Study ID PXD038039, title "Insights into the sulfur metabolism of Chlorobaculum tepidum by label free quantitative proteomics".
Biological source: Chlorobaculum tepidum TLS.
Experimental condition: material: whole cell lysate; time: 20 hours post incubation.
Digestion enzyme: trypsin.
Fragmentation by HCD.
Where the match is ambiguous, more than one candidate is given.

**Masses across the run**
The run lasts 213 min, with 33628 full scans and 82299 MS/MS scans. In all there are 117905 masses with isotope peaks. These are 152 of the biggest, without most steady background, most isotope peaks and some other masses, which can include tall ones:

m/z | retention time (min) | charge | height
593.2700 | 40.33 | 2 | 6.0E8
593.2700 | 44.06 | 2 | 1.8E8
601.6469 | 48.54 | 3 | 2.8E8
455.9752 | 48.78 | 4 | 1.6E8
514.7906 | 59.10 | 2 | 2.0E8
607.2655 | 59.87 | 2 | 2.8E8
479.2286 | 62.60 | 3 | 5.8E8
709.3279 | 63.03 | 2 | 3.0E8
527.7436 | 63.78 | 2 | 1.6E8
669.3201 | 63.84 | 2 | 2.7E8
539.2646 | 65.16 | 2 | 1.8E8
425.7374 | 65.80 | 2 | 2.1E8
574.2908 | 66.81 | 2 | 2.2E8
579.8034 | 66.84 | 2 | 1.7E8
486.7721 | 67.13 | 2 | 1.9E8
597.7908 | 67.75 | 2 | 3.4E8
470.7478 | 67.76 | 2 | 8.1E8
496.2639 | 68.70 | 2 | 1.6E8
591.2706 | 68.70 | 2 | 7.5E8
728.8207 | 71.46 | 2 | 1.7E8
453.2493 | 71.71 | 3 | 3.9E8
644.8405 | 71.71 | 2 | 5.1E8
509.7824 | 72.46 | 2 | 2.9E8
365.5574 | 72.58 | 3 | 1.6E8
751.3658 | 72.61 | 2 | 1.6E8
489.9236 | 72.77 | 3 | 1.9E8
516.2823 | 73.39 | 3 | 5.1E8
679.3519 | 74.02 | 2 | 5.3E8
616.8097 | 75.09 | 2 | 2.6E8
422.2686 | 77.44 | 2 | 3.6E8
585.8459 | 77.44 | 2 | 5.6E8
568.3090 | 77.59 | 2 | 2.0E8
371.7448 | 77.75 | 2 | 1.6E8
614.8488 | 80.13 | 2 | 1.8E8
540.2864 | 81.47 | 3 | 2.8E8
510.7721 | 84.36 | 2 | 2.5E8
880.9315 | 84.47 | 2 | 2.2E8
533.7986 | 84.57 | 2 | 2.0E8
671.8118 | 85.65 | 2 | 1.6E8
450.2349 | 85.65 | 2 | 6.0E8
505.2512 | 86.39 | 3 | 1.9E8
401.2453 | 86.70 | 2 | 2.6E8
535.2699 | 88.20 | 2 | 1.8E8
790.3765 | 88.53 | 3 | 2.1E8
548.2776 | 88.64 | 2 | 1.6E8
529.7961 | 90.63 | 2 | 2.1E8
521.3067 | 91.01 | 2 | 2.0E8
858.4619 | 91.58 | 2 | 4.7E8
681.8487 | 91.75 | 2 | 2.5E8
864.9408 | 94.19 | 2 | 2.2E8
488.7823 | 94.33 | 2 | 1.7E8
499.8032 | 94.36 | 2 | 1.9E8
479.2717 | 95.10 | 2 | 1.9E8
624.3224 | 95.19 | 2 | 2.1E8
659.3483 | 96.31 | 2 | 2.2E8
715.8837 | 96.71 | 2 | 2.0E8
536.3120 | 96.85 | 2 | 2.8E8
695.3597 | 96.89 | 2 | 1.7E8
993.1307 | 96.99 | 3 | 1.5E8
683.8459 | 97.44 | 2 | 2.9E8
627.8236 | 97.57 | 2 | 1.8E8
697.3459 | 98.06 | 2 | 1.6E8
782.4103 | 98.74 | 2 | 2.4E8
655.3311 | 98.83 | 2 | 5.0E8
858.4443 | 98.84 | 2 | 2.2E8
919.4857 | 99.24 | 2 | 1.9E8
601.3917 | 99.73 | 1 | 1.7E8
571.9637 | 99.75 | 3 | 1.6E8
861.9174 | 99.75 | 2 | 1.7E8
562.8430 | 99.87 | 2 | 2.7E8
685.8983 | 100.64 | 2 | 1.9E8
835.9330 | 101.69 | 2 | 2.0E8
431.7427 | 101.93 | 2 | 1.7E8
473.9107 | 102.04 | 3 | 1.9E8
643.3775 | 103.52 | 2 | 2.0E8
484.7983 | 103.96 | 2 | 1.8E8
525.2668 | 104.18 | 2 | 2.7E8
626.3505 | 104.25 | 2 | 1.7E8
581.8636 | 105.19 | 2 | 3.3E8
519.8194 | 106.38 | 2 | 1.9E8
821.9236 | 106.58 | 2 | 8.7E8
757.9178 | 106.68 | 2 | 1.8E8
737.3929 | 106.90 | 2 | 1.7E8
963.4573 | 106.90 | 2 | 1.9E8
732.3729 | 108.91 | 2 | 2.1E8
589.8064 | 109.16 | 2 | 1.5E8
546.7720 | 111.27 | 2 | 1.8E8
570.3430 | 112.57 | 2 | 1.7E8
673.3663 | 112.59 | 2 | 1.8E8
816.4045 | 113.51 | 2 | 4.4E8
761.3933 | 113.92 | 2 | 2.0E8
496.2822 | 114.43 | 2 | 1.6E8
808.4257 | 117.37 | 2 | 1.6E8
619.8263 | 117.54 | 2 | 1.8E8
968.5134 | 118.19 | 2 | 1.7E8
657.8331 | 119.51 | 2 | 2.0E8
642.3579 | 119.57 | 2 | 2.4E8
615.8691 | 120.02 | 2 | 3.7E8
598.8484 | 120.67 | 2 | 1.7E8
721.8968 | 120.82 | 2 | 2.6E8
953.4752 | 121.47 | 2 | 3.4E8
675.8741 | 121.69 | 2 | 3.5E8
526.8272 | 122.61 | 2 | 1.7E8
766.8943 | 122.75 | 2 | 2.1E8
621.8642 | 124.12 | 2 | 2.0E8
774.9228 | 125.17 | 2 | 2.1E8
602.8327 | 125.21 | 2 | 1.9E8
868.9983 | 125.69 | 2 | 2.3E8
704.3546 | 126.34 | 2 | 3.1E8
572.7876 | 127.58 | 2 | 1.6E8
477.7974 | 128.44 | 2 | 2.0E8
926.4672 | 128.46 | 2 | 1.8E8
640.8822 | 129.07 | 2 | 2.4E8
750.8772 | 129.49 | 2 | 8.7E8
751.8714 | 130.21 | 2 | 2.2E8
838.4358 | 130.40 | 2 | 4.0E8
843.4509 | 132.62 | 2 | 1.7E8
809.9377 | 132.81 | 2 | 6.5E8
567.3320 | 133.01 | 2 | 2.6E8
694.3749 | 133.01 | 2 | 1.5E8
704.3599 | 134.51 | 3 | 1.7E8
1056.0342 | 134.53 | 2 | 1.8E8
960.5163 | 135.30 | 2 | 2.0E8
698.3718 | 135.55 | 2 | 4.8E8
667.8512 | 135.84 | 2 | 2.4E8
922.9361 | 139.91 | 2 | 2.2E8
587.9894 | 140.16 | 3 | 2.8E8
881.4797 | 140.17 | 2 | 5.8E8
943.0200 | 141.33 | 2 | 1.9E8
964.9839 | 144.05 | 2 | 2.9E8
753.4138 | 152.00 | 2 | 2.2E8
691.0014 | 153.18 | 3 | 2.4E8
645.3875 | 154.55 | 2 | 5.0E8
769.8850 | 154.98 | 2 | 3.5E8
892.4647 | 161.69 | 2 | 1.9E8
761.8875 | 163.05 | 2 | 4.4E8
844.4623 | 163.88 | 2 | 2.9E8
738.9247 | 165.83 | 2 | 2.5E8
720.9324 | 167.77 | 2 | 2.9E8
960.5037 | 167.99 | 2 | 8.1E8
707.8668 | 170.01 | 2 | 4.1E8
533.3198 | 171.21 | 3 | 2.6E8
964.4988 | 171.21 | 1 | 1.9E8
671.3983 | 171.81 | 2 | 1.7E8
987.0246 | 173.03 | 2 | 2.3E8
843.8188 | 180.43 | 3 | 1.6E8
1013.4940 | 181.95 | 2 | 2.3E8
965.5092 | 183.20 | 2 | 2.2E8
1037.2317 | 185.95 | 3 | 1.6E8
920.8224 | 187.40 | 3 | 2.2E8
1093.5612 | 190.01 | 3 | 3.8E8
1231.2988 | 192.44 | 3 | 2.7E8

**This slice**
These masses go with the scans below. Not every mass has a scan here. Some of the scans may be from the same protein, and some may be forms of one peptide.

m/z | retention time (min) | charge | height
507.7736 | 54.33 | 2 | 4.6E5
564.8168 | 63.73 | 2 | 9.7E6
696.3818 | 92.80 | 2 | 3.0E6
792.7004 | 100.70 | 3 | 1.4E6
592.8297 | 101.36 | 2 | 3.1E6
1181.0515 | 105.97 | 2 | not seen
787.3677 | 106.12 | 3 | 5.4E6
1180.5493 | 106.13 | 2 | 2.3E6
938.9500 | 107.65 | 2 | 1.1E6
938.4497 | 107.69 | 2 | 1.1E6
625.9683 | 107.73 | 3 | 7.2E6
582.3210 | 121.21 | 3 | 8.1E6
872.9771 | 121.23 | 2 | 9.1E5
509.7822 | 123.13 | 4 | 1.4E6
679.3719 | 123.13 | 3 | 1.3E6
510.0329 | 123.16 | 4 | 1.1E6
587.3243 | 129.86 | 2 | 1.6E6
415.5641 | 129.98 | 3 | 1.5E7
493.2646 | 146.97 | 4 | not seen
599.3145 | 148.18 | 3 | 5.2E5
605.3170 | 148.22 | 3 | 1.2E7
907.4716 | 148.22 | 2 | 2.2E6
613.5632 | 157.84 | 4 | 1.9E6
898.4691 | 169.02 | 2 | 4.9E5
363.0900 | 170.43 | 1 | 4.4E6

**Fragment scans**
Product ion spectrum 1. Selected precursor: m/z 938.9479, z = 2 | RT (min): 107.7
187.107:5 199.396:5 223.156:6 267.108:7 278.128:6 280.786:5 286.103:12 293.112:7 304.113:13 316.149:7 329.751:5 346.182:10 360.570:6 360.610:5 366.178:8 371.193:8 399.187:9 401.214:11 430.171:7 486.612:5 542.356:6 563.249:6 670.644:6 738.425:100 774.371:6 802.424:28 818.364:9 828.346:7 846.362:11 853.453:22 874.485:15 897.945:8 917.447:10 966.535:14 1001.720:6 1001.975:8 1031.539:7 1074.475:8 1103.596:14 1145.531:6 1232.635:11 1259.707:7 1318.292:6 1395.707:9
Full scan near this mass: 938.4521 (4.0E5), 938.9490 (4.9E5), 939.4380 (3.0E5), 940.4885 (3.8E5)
Explained peaks:
y_3 346.18
y_7 802.42
y_8 917.45
b_3 304.11
b_7 846.36
b_9 1074.48
y_7-CH4SO 738.43
y_8-CH4SO 853.45
y_9-CH4SO 966.54
y_10-CH4SO 1103.60
y_11-CH4SO 1232.64
y_12-CH4SO 1395.71
b_3-H2O 286.10
b_4-H2O 399.19
b_7-H2O 828.35
a_7 818.36
int(HID) 366.18
int(YEH) 430.17
Interpretation: ESSLYEHIDPM[+15.9949]LVGNR as its M+1 isotope - highly likely, 85%

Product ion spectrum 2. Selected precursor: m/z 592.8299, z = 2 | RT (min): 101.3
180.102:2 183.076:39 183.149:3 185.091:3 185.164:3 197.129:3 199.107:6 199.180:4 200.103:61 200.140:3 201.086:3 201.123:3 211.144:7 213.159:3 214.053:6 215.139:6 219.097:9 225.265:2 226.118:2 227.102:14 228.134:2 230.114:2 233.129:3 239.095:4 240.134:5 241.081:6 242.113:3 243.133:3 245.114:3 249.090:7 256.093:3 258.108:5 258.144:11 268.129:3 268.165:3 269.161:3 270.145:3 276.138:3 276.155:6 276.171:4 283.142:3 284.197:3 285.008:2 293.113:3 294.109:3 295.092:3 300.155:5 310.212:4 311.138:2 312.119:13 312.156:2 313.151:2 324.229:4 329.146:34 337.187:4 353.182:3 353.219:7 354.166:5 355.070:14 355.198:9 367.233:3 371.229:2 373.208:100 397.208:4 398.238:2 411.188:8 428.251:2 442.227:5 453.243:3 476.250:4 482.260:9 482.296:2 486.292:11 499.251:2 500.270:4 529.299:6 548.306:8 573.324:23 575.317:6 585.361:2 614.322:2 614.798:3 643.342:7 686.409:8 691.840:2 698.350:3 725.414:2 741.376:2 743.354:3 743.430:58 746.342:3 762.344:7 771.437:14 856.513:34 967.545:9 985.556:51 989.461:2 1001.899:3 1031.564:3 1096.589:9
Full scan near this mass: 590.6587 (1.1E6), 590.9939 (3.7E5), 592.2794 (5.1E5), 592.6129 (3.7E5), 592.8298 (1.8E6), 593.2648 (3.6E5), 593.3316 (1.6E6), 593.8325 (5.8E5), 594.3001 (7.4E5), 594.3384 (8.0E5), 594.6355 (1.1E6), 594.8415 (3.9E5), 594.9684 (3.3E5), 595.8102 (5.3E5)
Explained peaks:
y_2 276.16
y_3 373.21
y_4 486.29
y_5 573.32
y_6 686.41
y_7 743.43
y_8 856.51
y_9 985.56
b_2 200.10
b_3 329.15
b_4 442.23
b_5 499.25
y_2-H2O 258.14
y_3-H2O 355.20
y_7-H2O 725.41
y_9-H2O 967.55
y_10-NH3 1096.59
y_10-H2O(2+) 548.31
b_2-NH3 183.08
b_3-H2O 311.14
b_3-NH3 312.12
int(LP-CO) 183.15
int(PE-CO) 199.11
int(IS) 201.12
int(LP) 211.14
int(EL-CO) 215.14
int(PE) 227.10
int(QE-CO) 230.11
int(EL) 243.13
int(QE) 258.11
int(LGI) 284.20
int(ELG) 300.16
int(LGIS) 371.23
Interpretation: AQELGISLPEK - almost certain, 99%

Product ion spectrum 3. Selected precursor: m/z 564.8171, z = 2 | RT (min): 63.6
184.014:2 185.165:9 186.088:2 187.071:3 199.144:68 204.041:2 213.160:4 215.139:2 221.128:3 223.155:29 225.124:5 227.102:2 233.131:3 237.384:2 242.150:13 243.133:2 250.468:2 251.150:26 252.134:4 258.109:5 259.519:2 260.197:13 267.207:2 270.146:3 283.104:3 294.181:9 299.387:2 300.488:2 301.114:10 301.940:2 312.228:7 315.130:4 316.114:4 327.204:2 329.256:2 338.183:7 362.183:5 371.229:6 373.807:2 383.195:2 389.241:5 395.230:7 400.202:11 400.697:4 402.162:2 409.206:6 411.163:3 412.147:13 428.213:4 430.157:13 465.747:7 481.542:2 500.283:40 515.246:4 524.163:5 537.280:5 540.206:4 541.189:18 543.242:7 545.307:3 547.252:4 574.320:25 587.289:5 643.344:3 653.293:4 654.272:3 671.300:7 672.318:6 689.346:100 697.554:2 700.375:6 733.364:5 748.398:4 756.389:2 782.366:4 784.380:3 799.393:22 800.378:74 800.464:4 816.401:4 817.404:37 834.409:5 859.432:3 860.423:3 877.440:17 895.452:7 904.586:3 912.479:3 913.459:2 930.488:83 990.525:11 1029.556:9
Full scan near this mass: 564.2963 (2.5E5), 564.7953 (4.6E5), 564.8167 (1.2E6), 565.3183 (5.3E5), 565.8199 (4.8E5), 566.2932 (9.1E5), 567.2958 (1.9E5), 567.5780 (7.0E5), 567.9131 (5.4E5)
Explained peaks:
y_2 260.20
y_3 389.24
y_5 574.32
y_6 689.35
y_7 817.40
y_7(2+) 409.21
y_8 930.49
y_8(2+) 465.75
y_9 1029.56
b_2 199.14
b_3 312.23
y_3-H2O 371.23
y_6-NH3 672.32
y_7-H2O 799.39
y_7-NH3 800.38
y_7-H2O(2+) 400.20
y_7-NH3(2+) 400.70
y_8-H2O 912.48
y_8-NH3 913.46
int(VI-CO) 185.17
int(GQ) 186.09
int(VI) 213.16
int(EI-CO) 215.14
int(EI-H2O) 225.12
int(IQ) 242.15
int(EI) 243.13
int(QE) 258.11
int(QN[+0.9840]G) 301.11
int(GQE) 315.13
int(GQEI) 428.21
int(N[+0.9840]GQE) 430.16
Interpretation: VVIQN[+0.9840]GQEIK - almost certain, 99%

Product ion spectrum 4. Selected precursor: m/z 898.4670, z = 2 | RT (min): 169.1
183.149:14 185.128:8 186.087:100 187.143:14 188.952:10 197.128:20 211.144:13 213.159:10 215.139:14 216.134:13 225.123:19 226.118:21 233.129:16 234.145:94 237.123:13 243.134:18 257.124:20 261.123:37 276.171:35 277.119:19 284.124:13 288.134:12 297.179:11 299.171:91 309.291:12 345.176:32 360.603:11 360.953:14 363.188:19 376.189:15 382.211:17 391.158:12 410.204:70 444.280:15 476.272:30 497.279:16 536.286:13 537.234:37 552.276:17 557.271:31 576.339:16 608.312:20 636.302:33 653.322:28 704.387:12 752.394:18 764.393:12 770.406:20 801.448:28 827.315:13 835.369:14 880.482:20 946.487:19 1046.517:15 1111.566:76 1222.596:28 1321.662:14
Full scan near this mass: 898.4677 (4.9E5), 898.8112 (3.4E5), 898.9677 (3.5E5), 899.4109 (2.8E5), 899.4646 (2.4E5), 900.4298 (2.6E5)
Explained peaks:
y_2 234.15
y_3 363.19
y_4 476.27
y_6 704.39
y_9 1111.57
b_2 225.12
b_4 410.20
b_5 557.27
y_2-H2O 216.13
y_3-H2O 345.18
a_2 197.13
a_4 382.21
int(LGQ) 299.17
int(FEV) 376.19
int(FKPY) 536.29
int(PYFE) 537.23
int(PYFEV) 636.30
Interpretation: [-18.0106]-ELGQFKPYFEVLESK - more likely than not, 65%

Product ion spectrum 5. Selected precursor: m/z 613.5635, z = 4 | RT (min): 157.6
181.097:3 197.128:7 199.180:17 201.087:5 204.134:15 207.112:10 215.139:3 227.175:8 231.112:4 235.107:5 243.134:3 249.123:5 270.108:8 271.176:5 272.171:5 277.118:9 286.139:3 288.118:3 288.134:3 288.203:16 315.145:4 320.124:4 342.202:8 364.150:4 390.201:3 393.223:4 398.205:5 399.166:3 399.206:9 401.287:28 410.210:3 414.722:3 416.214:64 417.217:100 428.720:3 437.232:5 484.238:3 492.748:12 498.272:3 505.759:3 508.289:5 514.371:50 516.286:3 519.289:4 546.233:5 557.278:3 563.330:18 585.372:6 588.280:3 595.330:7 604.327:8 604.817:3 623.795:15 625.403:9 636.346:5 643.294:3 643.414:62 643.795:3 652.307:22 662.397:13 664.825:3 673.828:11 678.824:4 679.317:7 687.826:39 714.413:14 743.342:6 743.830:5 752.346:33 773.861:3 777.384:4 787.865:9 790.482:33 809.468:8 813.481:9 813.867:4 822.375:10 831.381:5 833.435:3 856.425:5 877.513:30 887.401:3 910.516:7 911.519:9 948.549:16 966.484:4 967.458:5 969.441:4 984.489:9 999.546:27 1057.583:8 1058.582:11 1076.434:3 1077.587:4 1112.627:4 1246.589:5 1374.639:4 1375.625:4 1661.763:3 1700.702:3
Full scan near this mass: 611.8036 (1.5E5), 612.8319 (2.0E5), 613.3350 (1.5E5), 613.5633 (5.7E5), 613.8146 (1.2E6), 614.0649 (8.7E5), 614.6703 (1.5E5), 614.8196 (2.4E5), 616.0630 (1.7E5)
Explained peaks:
y_2 288.20
y_3 401.29
y_4 514.37
y_5 643.41
y_6 790.48
y_7 877.51
y_8 948.55
y_9 1077.59
b_4 508.29
b_5 636.35
b_7 856.43
b_7(2+) 428.72
b_8 984.49
b_8(2+) 492.75
b_10 1246.59
b_10(2+) 623.80
b_11(2+) 652.31
b_12 1374.64
b_12(2+) 687.83
b_13(2+) 752.35
b_14(2+) 787.87
b_15 1661.76
b_15(2+) 831.38
b_17(2+) 969.44
y_2-NH3 271.18
y_5-H2O 625.40
b_8-H2O 966.48
b_8-NH3 967.46
b_8-NH3(2+) 484.24
b_9-H2O(2+) 557.28
b_11-NH3(2+) 643.80
b_12-H2O(2+) 678.82
b_12-NH3(2+) 679.32
b_13-H2O(2+) 743.34
b_13-NH3(2+) 743.83
b_15-H2O(2+) 822.38
int(AE) 201.09
int(SF-CO) 207.11
int(LE-CO) 215.14
int(SF) 235.11
int(LE) 243.13
int(FE-CO) 249.12
int(EAS-H2O) 270.11
int(FE) 277.12
int(EAS) 288.12
int(FDG) 320.12
int(SFE) 364.15
int(FEL) 390.20
Interpretation: KLEHQGYQFDGAEASFELILR - almost certain, 99%
Likely interfering peptide: LLDAVESLLPR, 2+, precursor 613.36. Ions: b_2 227.18, y_2 272.17, b_3 342.20, y_5 585.37, y_6 714.41, y_7 813.48, y_9 999.55, y_10 1112.63

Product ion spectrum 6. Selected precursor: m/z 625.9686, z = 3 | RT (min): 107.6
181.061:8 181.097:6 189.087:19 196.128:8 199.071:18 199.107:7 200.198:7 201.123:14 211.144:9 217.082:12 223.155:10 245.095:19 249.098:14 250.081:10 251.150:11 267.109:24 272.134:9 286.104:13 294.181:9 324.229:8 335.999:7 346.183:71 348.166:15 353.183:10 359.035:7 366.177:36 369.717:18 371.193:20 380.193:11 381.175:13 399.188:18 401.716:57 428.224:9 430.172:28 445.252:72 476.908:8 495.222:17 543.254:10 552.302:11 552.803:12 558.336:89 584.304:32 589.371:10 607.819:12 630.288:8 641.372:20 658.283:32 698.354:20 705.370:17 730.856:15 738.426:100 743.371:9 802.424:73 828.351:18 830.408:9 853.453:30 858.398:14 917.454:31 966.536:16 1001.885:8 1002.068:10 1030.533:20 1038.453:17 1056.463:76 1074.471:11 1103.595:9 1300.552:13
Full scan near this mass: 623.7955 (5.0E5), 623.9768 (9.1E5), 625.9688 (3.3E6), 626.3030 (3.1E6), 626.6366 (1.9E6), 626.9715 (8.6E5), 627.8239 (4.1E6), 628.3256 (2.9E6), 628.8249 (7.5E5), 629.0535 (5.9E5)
Explained peaks:
y_3 346.18
y_4 445.25
y_5 558.34
y_6 705.37
y_7 802.42
y_7(2+) 401.72
y_8 917.45
y_9 1030.53
y_10(2+) 584.30
y_14(2+) 830.41
b_2 217.08
b_9 1074.47
y_2-NH3 272.13
y_4-NH3 428.22
y_6-CH4SO 641.37
y_7-CH4SO 738.43
y_7-CH4SO(2+) 369.72
y_8-CH4SO 853.45
y_9-CH4SO 966.54
y_10-CH4SO 1103.60
y_10-CH4SO(2+) 552.30
b_2-H2O 199.07
b_3-H2O 286.10
b_4-H2O 399.19
b_7-H2O 828.35
b_9-H2O 1056.46
b_11-H2O 1300.55
a_2 189.09
int(SL) 201.12
int(HI-CO) 223.16
int(PM[+15.9949]) 245.10
int(EH-H2O) 249.10
int(HI) 251.15
int(EH) 267.11
int(HID) 366.18
int(EHI) 380.19
int(YEH) 430.17
int(EHID) 495.22
int(LYEH) 543.25
y_10-CH4SO(2+) 13C 552.80
Interpretation: ESSLYEHIDPM[+15.9949]LVGNR - almost certain, 99%

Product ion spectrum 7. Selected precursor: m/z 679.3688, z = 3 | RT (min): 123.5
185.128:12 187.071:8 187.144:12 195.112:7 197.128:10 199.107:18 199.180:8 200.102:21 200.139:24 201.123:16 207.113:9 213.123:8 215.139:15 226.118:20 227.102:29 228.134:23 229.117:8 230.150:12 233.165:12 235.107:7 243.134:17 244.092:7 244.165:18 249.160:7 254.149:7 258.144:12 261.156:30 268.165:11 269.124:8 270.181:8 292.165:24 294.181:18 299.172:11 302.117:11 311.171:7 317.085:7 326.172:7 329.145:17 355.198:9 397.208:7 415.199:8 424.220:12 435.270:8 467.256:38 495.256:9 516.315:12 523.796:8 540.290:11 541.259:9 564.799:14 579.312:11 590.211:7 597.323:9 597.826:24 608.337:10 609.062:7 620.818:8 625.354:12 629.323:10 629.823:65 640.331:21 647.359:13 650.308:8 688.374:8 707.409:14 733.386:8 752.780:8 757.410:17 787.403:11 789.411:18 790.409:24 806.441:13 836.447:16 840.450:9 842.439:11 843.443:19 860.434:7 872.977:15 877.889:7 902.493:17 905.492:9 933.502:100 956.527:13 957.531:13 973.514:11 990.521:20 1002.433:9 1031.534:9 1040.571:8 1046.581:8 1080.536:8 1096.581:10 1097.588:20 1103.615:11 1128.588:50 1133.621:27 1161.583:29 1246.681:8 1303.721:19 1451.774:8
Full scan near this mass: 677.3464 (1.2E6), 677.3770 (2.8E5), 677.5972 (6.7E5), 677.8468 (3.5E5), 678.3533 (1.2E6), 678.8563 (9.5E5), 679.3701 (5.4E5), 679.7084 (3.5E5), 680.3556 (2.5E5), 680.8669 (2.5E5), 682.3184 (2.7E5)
Explained peaks:
y_2 294.18
y_3(2+) 197.13
y_5 579.31
y_6 707.41
y_7 836.45
y_8 933.50
y_8(2+) 467.26
y_9 1046.58
y_9(2+) 523.80
y_10 1133.62
y_12 1303.72
y_16(2+) 872.98
b_2 292.17
b_6 733.39
b_7 790.41
b_9 990.52
b_10 1103.62
int(GIS) 258.14
int(AQE) 329.15
int(PEK) 355.20
int(PEKGE) 541.26
int(PEKGEV) 640.33
Interpretation: YKAQELGISLPEKGEVFK - highly likely, 90%
Likely interfering peptide: VPGM[+15.9949]LSFLAYNK, 2+, precursor 678.36. Ions: b_3 254.15, y_2 261.16, y_3 424.22, y_4 495.26, y_5 608.34, y_7 842.44

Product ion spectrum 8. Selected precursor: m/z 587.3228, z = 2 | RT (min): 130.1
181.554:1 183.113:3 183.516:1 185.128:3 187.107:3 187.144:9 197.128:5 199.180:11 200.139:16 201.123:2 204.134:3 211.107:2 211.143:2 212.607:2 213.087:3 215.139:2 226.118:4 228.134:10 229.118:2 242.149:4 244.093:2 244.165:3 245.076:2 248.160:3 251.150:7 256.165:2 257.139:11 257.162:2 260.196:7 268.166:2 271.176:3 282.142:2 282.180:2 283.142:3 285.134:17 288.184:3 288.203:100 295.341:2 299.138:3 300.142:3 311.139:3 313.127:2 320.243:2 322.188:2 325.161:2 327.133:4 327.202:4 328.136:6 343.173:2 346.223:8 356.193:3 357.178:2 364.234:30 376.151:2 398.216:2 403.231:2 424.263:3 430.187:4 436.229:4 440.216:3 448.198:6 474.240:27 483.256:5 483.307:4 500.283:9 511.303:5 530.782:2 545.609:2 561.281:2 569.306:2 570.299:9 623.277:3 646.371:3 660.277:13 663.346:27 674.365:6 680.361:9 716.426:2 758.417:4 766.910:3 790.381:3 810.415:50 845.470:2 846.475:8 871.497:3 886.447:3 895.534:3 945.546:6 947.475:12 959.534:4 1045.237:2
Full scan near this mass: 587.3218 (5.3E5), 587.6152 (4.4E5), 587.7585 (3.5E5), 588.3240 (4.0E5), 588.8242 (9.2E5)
Explained peaks:
y_2 288.20
y_3 403.23
y_4 500.28
y_5 663.35
y_6 810.42
y_7 947.48
y_7(2+) 474.24
y_8(2+) 530.78
b_3 364.23
b_4 511.30
b_5 674.37
b_7 886.45
y_2-NH3 271.18
y_4-NH3 483.26
b_3-H2O 346.22
a_2 199.18
a_4 483.31
a_5 646.37
int(DI-CO) 201.12
int(PD) 213.09
int(DI) 229.12
int(LH) 251.15
int(HF-CO) 257.14
int(FY-CO) 283.14
int(HF) 285.13
int(FY) 311.14
int(YPD) 376.15
int(LHF) 398.22
int(HFY) 448.20
int(LHFY) 561.28
Interpretation: LLHFYPDIR - almost certain, 99%

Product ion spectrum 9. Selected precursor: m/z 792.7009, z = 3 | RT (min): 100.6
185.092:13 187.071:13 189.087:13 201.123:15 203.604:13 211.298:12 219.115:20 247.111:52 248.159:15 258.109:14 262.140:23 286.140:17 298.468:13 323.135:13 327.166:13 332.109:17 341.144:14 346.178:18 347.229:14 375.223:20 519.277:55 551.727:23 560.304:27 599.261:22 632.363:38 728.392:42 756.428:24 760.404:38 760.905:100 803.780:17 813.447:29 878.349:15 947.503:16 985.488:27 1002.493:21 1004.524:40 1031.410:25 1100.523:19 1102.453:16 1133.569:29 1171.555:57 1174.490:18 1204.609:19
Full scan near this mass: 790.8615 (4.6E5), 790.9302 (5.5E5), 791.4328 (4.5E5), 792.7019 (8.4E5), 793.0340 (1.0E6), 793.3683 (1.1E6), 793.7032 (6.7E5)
Explained peaks:
y_2 262.14
y_3 375.22
y_5 560.30
y_7 756.43
y_8 813.45
y_10 985.49
y_11 1100.52
y_12 1171.56
b_2 247.11
b_3 346.18
a_2 219.12
int(VAD) 286.14
Interpretation: VM[+15.9949]VGDETEQTVADGDGPVNALDK - highly likely, 90%

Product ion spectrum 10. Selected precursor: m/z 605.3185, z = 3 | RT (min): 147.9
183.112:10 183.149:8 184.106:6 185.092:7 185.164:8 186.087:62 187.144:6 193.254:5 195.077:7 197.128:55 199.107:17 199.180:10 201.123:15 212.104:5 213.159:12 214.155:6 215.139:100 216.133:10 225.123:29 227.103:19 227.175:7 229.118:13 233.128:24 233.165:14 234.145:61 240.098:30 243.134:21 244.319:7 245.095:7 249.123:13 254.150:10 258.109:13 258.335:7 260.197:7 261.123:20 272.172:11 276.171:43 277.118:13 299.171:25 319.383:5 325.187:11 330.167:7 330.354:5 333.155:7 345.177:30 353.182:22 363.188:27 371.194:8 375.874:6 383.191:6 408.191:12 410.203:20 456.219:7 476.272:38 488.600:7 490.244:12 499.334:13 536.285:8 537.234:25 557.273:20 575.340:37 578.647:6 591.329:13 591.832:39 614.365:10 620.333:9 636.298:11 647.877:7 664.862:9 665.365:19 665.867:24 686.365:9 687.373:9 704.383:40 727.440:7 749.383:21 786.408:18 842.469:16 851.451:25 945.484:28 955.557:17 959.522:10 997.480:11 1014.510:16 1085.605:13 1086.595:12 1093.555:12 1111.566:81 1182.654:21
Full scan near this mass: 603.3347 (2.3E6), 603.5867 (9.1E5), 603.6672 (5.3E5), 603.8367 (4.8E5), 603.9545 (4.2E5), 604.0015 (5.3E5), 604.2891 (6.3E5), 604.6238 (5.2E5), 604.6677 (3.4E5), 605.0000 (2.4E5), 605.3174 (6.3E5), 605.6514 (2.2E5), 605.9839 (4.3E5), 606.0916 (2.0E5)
Explained peaks:
y_2 234.15
y_3 363.19
y_4 476.27
y_5 575.34
y_6 704.38
y_7 851.45
y_8 1014.51
y_9 1111.57
y_10(2+) 620.33
y_13(2+) 786.41
b_2 243.13
y_2-H2O 216.13
y_3-H2O 345.18
y_6-H2O 686.37
y_8-NH3 997.48
y_12-NH3(2+) 749.38
b_2-H2O 225.12
b_4-H2O 410.20
b_5-H2O 557.27
b_8-H2O 945.48
a_2 215.14
int(VL-CO) 185.16
int(GQ) 186.09
int(EV-CO) 201.12
int(VL) 213.16
int(EV) 229.12
int(PY-CO) 233.13
int(FE-CO) 249.12
int(PY) 261.12
int(FK) 276.17
int(FE) 277.12
int(LGQ) 299.17
int(LES) 330.17
int(GQF) 333.16
int(PYF) 408.19
int(FKPY) 536.29
int(PYFE) 537.23
int(PYFEV) 636.30
Interpretation: ELGQFKPYFEVLESK - almost certain, 99%
Likely interfering peptide: EQIIFPEIDIDKVPR, 3+, precursor 604.67. Ions: b_2 258.11, y_2 272.17, b_3 371.19, y_4 499.33, y_5 614.37, y_7 842.47, y_8 955.56

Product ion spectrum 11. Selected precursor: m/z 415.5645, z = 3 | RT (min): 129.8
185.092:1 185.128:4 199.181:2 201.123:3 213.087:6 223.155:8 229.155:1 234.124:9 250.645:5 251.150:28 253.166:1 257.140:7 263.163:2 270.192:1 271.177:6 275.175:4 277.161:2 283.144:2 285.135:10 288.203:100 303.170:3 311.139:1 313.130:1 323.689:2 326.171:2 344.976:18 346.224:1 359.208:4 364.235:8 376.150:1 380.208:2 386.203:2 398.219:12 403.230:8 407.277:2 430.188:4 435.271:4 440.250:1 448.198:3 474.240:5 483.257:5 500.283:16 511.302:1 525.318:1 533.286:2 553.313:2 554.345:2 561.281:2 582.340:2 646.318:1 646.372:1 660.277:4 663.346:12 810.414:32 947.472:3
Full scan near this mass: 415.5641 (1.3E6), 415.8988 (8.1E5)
Against scan 8, this peptide measures about 71.04 Da heavier. Shared peaks include that scan's y_2, y_3, y_4, y_5, y_6, y_7 and y_7(2+). Moved by the same mass: scan 8's b_3 to 435.27 (b_4 here), b_4 to 582.34 (b_5 here).
Explained peaks:
y_2 288.20
y_3 403.23
y_4 500.28
y_4(2+) 250.65
y_5 663.35
y_6 810.41
y_7 947.47
y_7(2+) 474.24
b_2 185.13
b_4 435.27
b_5 582.34
y_2-H2O 270.19
y_2-NH3 271.18
y_3-NH3 386.20
y_4-NH3 483.26
y_5-NH3 646.32
a_4 407.28
a_5 554.35
int(PD-CO) 185.09
int(PD) 213.09
int(LH-CO) 223.16
int(LH) 251.15
int(HF-CO) 257.14
int(FY-CO) 283.14
int(HF) 285.14
int(FY) 311.14
int(PDI) 326.17
int(LLH) 364.24
int(YPD) 376.15
int(LHF) 398.22
int(HFY) 448.20
int(LLHF) 511.30
int(LHFY) 561.28
Interpretation: ALLHFYPDIR - almost certain, 99%

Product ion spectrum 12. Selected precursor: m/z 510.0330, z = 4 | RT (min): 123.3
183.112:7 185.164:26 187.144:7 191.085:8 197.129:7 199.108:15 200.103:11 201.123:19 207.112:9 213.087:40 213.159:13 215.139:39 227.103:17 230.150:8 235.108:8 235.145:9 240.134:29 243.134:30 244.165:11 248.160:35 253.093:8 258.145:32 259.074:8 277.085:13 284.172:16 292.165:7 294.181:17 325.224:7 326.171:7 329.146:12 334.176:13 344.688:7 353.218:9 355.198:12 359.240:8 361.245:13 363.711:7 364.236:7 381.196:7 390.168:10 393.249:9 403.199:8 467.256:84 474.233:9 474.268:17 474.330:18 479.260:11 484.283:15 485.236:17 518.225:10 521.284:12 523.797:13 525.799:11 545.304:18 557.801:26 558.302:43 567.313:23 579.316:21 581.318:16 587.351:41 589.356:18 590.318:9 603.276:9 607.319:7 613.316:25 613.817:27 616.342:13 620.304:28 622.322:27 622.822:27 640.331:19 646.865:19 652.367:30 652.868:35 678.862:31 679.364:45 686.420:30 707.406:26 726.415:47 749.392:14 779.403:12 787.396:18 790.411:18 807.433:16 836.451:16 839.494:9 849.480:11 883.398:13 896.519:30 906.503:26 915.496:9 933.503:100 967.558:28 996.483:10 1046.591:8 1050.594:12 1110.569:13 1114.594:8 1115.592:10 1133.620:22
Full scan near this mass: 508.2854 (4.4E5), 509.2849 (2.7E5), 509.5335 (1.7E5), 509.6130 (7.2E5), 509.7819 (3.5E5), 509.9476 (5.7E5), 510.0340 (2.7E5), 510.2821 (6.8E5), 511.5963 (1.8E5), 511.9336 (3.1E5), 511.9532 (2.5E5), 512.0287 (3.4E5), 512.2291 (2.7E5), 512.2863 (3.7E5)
Explained peaks:
y_2 294.18
y_3 393.25
y_3(2+) 197.13
y_5 579.32
y_6 707.41
y_7 836.45
y_8 933.50
y_8(2+) 467.26
y_9 1046.59
y_9(2+) 523.80
y_10 1133.62
y_10(2+) 567.31
y_12(2+) 652.37
b_2 292.17
b_5 620.30
b_7 790.41
y_8-H2O 915.50
b_4-NH3 474.23
b_5-NH3 603.28
int(GIS-H2O) 240.13
int(GIS) 258.15
int(AQE) 329.15
int(PEK) 355.20
int(PEKGEV) 640.33
y_12(2+) 13C 652.87
Interpretation: YKAQELGISLPEKGEVFK as its M+1 isotope - almost certain, 99%

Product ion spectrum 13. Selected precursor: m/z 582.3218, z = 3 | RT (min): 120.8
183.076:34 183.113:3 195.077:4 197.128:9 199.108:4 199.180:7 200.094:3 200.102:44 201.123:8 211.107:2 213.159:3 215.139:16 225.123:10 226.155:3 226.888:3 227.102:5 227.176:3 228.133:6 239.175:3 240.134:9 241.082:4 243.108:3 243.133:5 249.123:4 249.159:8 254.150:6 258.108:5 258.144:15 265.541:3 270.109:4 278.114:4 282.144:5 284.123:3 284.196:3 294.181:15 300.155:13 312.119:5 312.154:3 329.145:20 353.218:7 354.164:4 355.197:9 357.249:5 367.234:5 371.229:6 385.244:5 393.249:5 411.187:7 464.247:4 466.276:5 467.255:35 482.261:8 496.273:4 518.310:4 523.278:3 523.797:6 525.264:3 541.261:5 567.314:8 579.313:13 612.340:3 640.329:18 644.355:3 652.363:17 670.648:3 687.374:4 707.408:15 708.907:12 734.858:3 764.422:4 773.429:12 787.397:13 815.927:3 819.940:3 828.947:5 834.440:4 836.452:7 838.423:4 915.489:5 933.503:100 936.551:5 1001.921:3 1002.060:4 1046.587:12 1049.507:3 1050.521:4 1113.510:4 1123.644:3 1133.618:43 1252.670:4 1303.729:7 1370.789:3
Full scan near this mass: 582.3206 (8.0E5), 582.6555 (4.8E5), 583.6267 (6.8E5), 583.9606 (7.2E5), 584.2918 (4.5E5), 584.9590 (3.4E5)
Against scan 7, the neutral mass is about 291.14 Da lighter. The peaks in common include scan 7's y_6, y_7, y_8, y_8(2+), y_9, y_9(2+), y_10 and y_12.
Explained peaks:
y_2 294.18
y_3 393.25
y_3(2+) 197.13
y_5 579.31
y_6 707.41
y_7 836.45
y_8 933.50
y_8(2+) 467.26
y_9 1046.59
y_9(2+) 523.80
y_10 1133.62
y_10(2+) 567.31
y_12 1303.73
y_12(2+) 652.36
y_13(2+) 708.91
y_14(2+) 773.43
b_2 200.10
b_3 329.15
b_6 612.34
y_8-H2O 915.49
y_14-H2O(2+) 764.42
y_15-NH3(2+) 828.95
b_2-NH3 183.08
b_3-NH3 312.12
int(IS-H2O) 183.11
int(PE-CO) 199.11
int(IS) 201.12
int(EL-CO) 215.14
int(EL-H2O) 225.12
int(PE) 227.10
int(EK-H2O) 240.13
int(EL) 243.13
int(QE) 258.11
int(EK) 258.14
int(ELG-H2O) 282.14
int(LGI) 284.20
int(ELG) 300.16
int(PEK) 355.20
int(LGIS) 371.23
int(PEKGE) 541.26
int(PEKGEV) 640.33
Interpretation: AQELGISLPEKGEVFK - almost certain, 99%

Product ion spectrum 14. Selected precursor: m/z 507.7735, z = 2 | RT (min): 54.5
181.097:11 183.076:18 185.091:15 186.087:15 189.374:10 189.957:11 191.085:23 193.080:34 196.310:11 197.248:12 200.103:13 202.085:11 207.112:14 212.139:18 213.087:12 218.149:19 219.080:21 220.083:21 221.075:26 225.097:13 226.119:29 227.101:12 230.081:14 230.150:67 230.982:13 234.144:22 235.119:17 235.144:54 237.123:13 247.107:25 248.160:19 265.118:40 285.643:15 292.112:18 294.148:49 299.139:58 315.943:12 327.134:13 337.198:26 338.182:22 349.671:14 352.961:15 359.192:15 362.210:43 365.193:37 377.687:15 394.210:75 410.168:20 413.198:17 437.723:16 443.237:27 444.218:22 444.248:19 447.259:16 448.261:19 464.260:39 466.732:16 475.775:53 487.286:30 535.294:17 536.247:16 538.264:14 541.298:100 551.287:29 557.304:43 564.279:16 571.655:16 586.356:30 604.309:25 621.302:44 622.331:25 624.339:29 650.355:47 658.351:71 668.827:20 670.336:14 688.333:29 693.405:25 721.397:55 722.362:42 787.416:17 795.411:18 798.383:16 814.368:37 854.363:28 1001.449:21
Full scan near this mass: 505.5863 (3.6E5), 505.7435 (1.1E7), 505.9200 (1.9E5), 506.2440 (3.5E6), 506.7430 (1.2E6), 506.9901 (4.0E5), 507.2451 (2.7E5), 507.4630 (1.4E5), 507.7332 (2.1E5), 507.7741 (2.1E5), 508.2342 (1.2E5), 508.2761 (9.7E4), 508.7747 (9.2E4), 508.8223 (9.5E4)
Explained peaks:
y_2 294.15
y_6 650.36
y_7 787.42
y_7(2+) 394.21
b_4 365.19
b_5 464.26
b_6 551.29
b_7 622.33
b_8 721.40
y_2-CH4SO 230.15
y_5-CH4SO 487.29
y_6-CH4SO 586.36
y_7-CH4SO(2+) 362.21
a_4 337.20
a_8 693.41
parent-CH4SO(2+) 475.78
Interpretation: GGIHVSAVM[+15.9949]K - almost certain, 99%

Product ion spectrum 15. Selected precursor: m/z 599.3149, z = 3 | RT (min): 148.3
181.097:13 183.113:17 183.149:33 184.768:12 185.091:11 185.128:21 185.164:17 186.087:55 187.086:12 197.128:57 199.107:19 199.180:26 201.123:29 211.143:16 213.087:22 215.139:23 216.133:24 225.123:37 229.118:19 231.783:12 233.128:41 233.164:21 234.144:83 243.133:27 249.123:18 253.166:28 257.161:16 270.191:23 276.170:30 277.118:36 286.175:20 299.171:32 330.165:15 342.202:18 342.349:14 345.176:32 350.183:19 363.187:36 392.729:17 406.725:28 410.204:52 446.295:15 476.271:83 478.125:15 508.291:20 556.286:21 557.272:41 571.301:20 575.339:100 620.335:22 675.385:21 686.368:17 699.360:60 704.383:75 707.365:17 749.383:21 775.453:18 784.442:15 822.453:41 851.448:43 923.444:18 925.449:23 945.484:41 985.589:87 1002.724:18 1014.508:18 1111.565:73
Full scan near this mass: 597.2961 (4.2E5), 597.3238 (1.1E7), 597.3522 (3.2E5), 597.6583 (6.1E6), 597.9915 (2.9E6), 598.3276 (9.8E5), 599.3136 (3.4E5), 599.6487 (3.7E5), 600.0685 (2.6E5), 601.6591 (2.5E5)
Relative to scan 10, this peptide measures about 18.01 Da lighter. Recurring here: scan 10's y_3, y_4, y_5, y_6, y_7, y_8, y_9 and y_10(2+). Shifted by that mass: scan 10's b_2 to 225.12.
Explained peaks:
y_2 234.14
y_3 363.19
y_4 476.27
y_5 575.34
y_6 704.38
y_7 851.45
y_8 1014.51
y_9 1111.57
y_9(2+) 556.29
y_10(2+) 620.34
b_2 225.12
b_4 410.20
b_5 557.27
b_8 945.48
y_2-H2O 216.13
y_3-H2O 345.18
y_6-H2O 686.37
y_12-NH3(2+) 749.38
a_2 197.13
int(GQ) 186.09
int(EV-CO) 201.12
int(LE-CO) 215.14
int(EV) 229.12
int(LE) 243.13
int(FE-CO) 249.12
int(FK) 276.17
int(FE) 277.12
int(LGQ) 299.17
int(LES) 330.17
int(EVL) 342.20
Interpretation: [-18.0106]-ELGQFKPYFEVLESK - about even, 60%

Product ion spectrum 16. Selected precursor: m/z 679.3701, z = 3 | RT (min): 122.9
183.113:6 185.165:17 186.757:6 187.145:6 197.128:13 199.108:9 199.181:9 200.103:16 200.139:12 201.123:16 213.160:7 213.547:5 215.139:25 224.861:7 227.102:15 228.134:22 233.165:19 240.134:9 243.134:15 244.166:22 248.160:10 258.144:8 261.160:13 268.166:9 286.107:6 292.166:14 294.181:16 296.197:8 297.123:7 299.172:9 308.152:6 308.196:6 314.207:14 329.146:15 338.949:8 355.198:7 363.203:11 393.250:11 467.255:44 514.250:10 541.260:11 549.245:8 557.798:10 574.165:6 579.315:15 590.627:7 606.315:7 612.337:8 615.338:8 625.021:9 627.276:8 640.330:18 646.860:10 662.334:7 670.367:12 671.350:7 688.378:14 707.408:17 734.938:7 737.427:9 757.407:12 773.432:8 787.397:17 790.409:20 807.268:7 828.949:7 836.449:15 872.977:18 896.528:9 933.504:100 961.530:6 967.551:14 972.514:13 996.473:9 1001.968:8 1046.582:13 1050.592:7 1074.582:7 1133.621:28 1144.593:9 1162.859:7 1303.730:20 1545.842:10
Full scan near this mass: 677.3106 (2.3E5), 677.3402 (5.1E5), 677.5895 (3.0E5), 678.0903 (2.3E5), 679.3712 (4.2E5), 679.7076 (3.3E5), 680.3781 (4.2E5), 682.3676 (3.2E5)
Same precursor as scan 7. Shared peaks include that scan's y_6, y_7, y_8, y_8(2+), y_9, y_10, y_12 and y_16(2+).
Explained peaks:
y_2 294.18
y_3 393.25
y_3(2+) 197.13
y_5 579.32
y_6 707.41
y_7 836.45
y_8 933.50
y_8(2+) 467.26
y_9 1046.58
y_10 1133.62
y_12 1303.73
y_14 1545.84
y_14(2+) 773.43
y_16(2+) 872.98
y_17(3+) 625.02
b_2 292.17
b_3 363.20
b_7 790.41
y_11-NH3(2+) 615.34
y_15-NH3(2+) 828.95
b_9-H2O 972.51
int(GIS-H2O) 240.13
int(GIS) 258.14
int(ISL-H2O) 296.20
int(ISL) 314.21
int(AQE) 329.15
int(PEK) 355.20
int(PEKGE) 541.26
int(PEKGEV) 640.33
Interpretation: YKAQELGISLPEKGEVFK - highly likely, 90%

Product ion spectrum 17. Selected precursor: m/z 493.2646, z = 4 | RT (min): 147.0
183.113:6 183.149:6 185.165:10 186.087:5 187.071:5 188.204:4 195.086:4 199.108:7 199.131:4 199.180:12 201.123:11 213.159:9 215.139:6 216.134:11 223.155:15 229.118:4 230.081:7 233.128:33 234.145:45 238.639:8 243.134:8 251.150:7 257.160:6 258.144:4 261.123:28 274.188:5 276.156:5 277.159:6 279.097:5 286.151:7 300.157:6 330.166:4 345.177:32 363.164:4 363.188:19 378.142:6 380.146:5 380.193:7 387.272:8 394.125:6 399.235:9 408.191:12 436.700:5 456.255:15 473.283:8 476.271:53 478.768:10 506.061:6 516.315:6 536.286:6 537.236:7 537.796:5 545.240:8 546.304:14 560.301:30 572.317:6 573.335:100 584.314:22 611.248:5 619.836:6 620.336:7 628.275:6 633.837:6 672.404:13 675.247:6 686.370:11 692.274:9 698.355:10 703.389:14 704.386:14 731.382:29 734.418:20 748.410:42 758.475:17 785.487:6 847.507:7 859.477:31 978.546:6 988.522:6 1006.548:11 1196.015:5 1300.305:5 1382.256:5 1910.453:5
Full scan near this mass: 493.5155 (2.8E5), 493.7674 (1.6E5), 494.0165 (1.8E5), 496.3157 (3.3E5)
Against scan 10, the neutral mass is about 156.10 Da heavier. The peaks in common include scan 10's y_2, y_3, y_4, y_6 and y_10(2+). Shifted by that mass: that scan's b_2 to 399.24 (b_3 here).
Explained peaks:
y_2 234.15
y_3 363.19
y_4 476.27
y_4(2+) 238.64
y_6 704.39
y_10(2+) 620.34
b_2 286.15
b_3 399.24
b_4 456.26
b_5 584.31
b_6 731.38
b_7 859.48
b_8(2+) 478.77
b_9(2+) 560.30
b_10(2+) 633.84
b_11(2+) 698.36
y_2-H2O 216.13
y_3-H2O 345.18
y_6-H2O 686.37
a_6 703.39
int(ELG) 300.16
int(LES) 330.17
int(PYF) 408.19
int(FKPY) 536.29
int(PYFE) 537.24
Interpretation: RELGQFKPYFEVLESK - almost certain, 99%

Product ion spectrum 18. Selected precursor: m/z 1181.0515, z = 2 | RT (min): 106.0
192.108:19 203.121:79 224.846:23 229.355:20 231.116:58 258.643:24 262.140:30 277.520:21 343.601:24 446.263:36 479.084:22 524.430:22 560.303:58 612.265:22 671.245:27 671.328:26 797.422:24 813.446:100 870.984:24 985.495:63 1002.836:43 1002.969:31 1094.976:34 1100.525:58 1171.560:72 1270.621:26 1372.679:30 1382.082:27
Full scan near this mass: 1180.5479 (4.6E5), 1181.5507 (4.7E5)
Explained peaks:
y_2 262.14
y_4 446.26
y_5 560.30
y_8 813.45
y_10 985.50
y_11 1100.53
y_12 1171.56
y_13 1270.62
b_2 231.12
a_2 203.12
Interpretation: VMVGDETEQTVADGDGPVNALDK as its M+1 isotope - highly likely, 90%

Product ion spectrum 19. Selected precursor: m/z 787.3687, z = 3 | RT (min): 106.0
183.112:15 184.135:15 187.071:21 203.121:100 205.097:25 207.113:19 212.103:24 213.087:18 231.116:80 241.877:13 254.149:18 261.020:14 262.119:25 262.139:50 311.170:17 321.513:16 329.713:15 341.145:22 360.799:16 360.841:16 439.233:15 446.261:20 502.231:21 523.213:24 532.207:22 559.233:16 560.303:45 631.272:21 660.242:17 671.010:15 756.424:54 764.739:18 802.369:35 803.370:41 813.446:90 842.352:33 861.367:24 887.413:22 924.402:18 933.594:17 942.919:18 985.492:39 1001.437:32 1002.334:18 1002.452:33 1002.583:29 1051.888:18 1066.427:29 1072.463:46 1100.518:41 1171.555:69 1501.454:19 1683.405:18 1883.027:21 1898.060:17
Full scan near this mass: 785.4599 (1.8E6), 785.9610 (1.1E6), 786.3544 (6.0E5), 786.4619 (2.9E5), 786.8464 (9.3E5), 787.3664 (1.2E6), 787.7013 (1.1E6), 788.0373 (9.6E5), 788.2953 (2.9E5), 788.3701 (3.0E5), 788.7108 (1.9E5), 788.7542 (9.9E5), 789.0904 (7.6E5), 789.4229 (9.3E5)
Compared with scan 9, the neutral mass is about 16.00 Da lighter. Shared peaks include scan 9's y_2, y_5, y_7, y_8, y_10, y_11 and y_12. Moved by the same mass: scan 9's b_2 to 231.12.
Explained peaks:
y_2 262.14
y_4 446.26
y_5 560.30
y_7 756.42
y_8 813.45
y_10 985.49
y_11 1100.52
y_12 1171.56
b_2 231.12
b_5 502.23
b_6 631.27
b_8 861.37
b_10-H2O 1072.46
a_2 203.12
int(AD) 187.07
int(GPV) 254.15
int(PVN) 311.17
Interpretation: VMVGDETEQTVADGDGPVNALDK - almost certain, 99%

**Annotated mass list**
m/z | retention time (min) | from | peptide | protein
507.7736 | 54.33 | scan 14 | GGIHVSAVM[+15.9949]K | leuA-1
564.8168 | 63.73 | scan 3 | VVIQN[+0.9840]GQEIK | leuA-1
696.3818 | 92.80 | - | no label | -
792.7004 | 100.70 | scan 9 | VM[+15.9949]VGDETEQTVADGDGPVNALDK | leuA-1
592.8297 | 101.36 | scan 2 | AQELGISLPEK | leuA-1
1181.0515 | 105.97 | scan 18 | VMVGDETEQTVADGDGPVNALDK as its M+1 isotope | leuA-1
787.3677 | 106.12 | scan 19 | VMVGDETEQTVADGDGPVNALDK | leuA-1
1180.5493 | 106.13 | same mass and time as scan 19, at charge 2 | VMVGDETEQTVADGDGPVNALDK | leuA-1
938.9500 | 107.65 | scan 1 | ESSLYEHIDPM[+15.9949]LVGNR as its M+1 isotope | leuA-1
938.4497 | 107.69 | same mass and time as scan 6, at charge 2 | ESSLYEHIDPM[+15.9949]LVGNR | leuA-1
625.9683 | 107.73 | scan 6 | ESSLYEHIDPM[+15.9949]LVGNR | leuA-1
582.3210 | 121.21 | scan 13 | AQELGISLPEKGEVFK | leuA-1
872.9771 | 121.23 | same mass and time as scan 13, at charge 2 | AQELGISLPEKGEVFK | leuA-1
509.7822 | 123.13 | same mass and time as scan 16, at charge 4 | YKAQELGISLPEKGEVFK | leuA-1
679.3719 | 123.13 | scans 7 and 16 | YKAQELGISLPEKGEVFK | leuA-1
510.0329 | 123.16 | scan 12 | YKAQELGISLPEKGEVFK as its M+1 isotope | leuA-1
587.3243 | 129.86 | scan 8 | LLHFYPDIR | leuA-1
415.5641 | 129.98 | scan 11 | ALLHFYPDIR | leuA-1
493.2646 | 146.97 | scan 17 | RELGQFKPYFEVLESK | leuA-1
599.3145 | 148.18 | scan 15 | [-18.0106]-ELGQFKPYFEVLESK (uncertain) | leuA-1, if the peptide is right
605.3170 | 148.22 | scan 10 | ELGQFKPYFEVLESK | leuA-1
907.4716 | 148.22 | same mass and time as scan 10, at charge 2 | ELGQFKPYFEVLESK | leuA-1
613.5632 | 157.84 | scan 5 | KLEHQGYQFDGAEASFELILR | leuA-1
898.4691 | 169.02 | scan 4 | [-18.0106]-ELGQFKPYFEVLESK (uncertain) | leuA-1, if the peptide is right
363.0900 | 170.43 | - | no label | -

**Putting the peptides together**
- Scans 1, 2, 3, 5, 6, 7, 8, 9, 10, 11, 12, 13, 14, 16, 17, 18 and 19: 12 peptides of Citramalate synthase (leuA-1, Q8KES0). These scans cover residues 298-323, 339-356, 364-410, 419-441 and 446-455 of its 534 residues. Scans 4 and 15 may belong here too.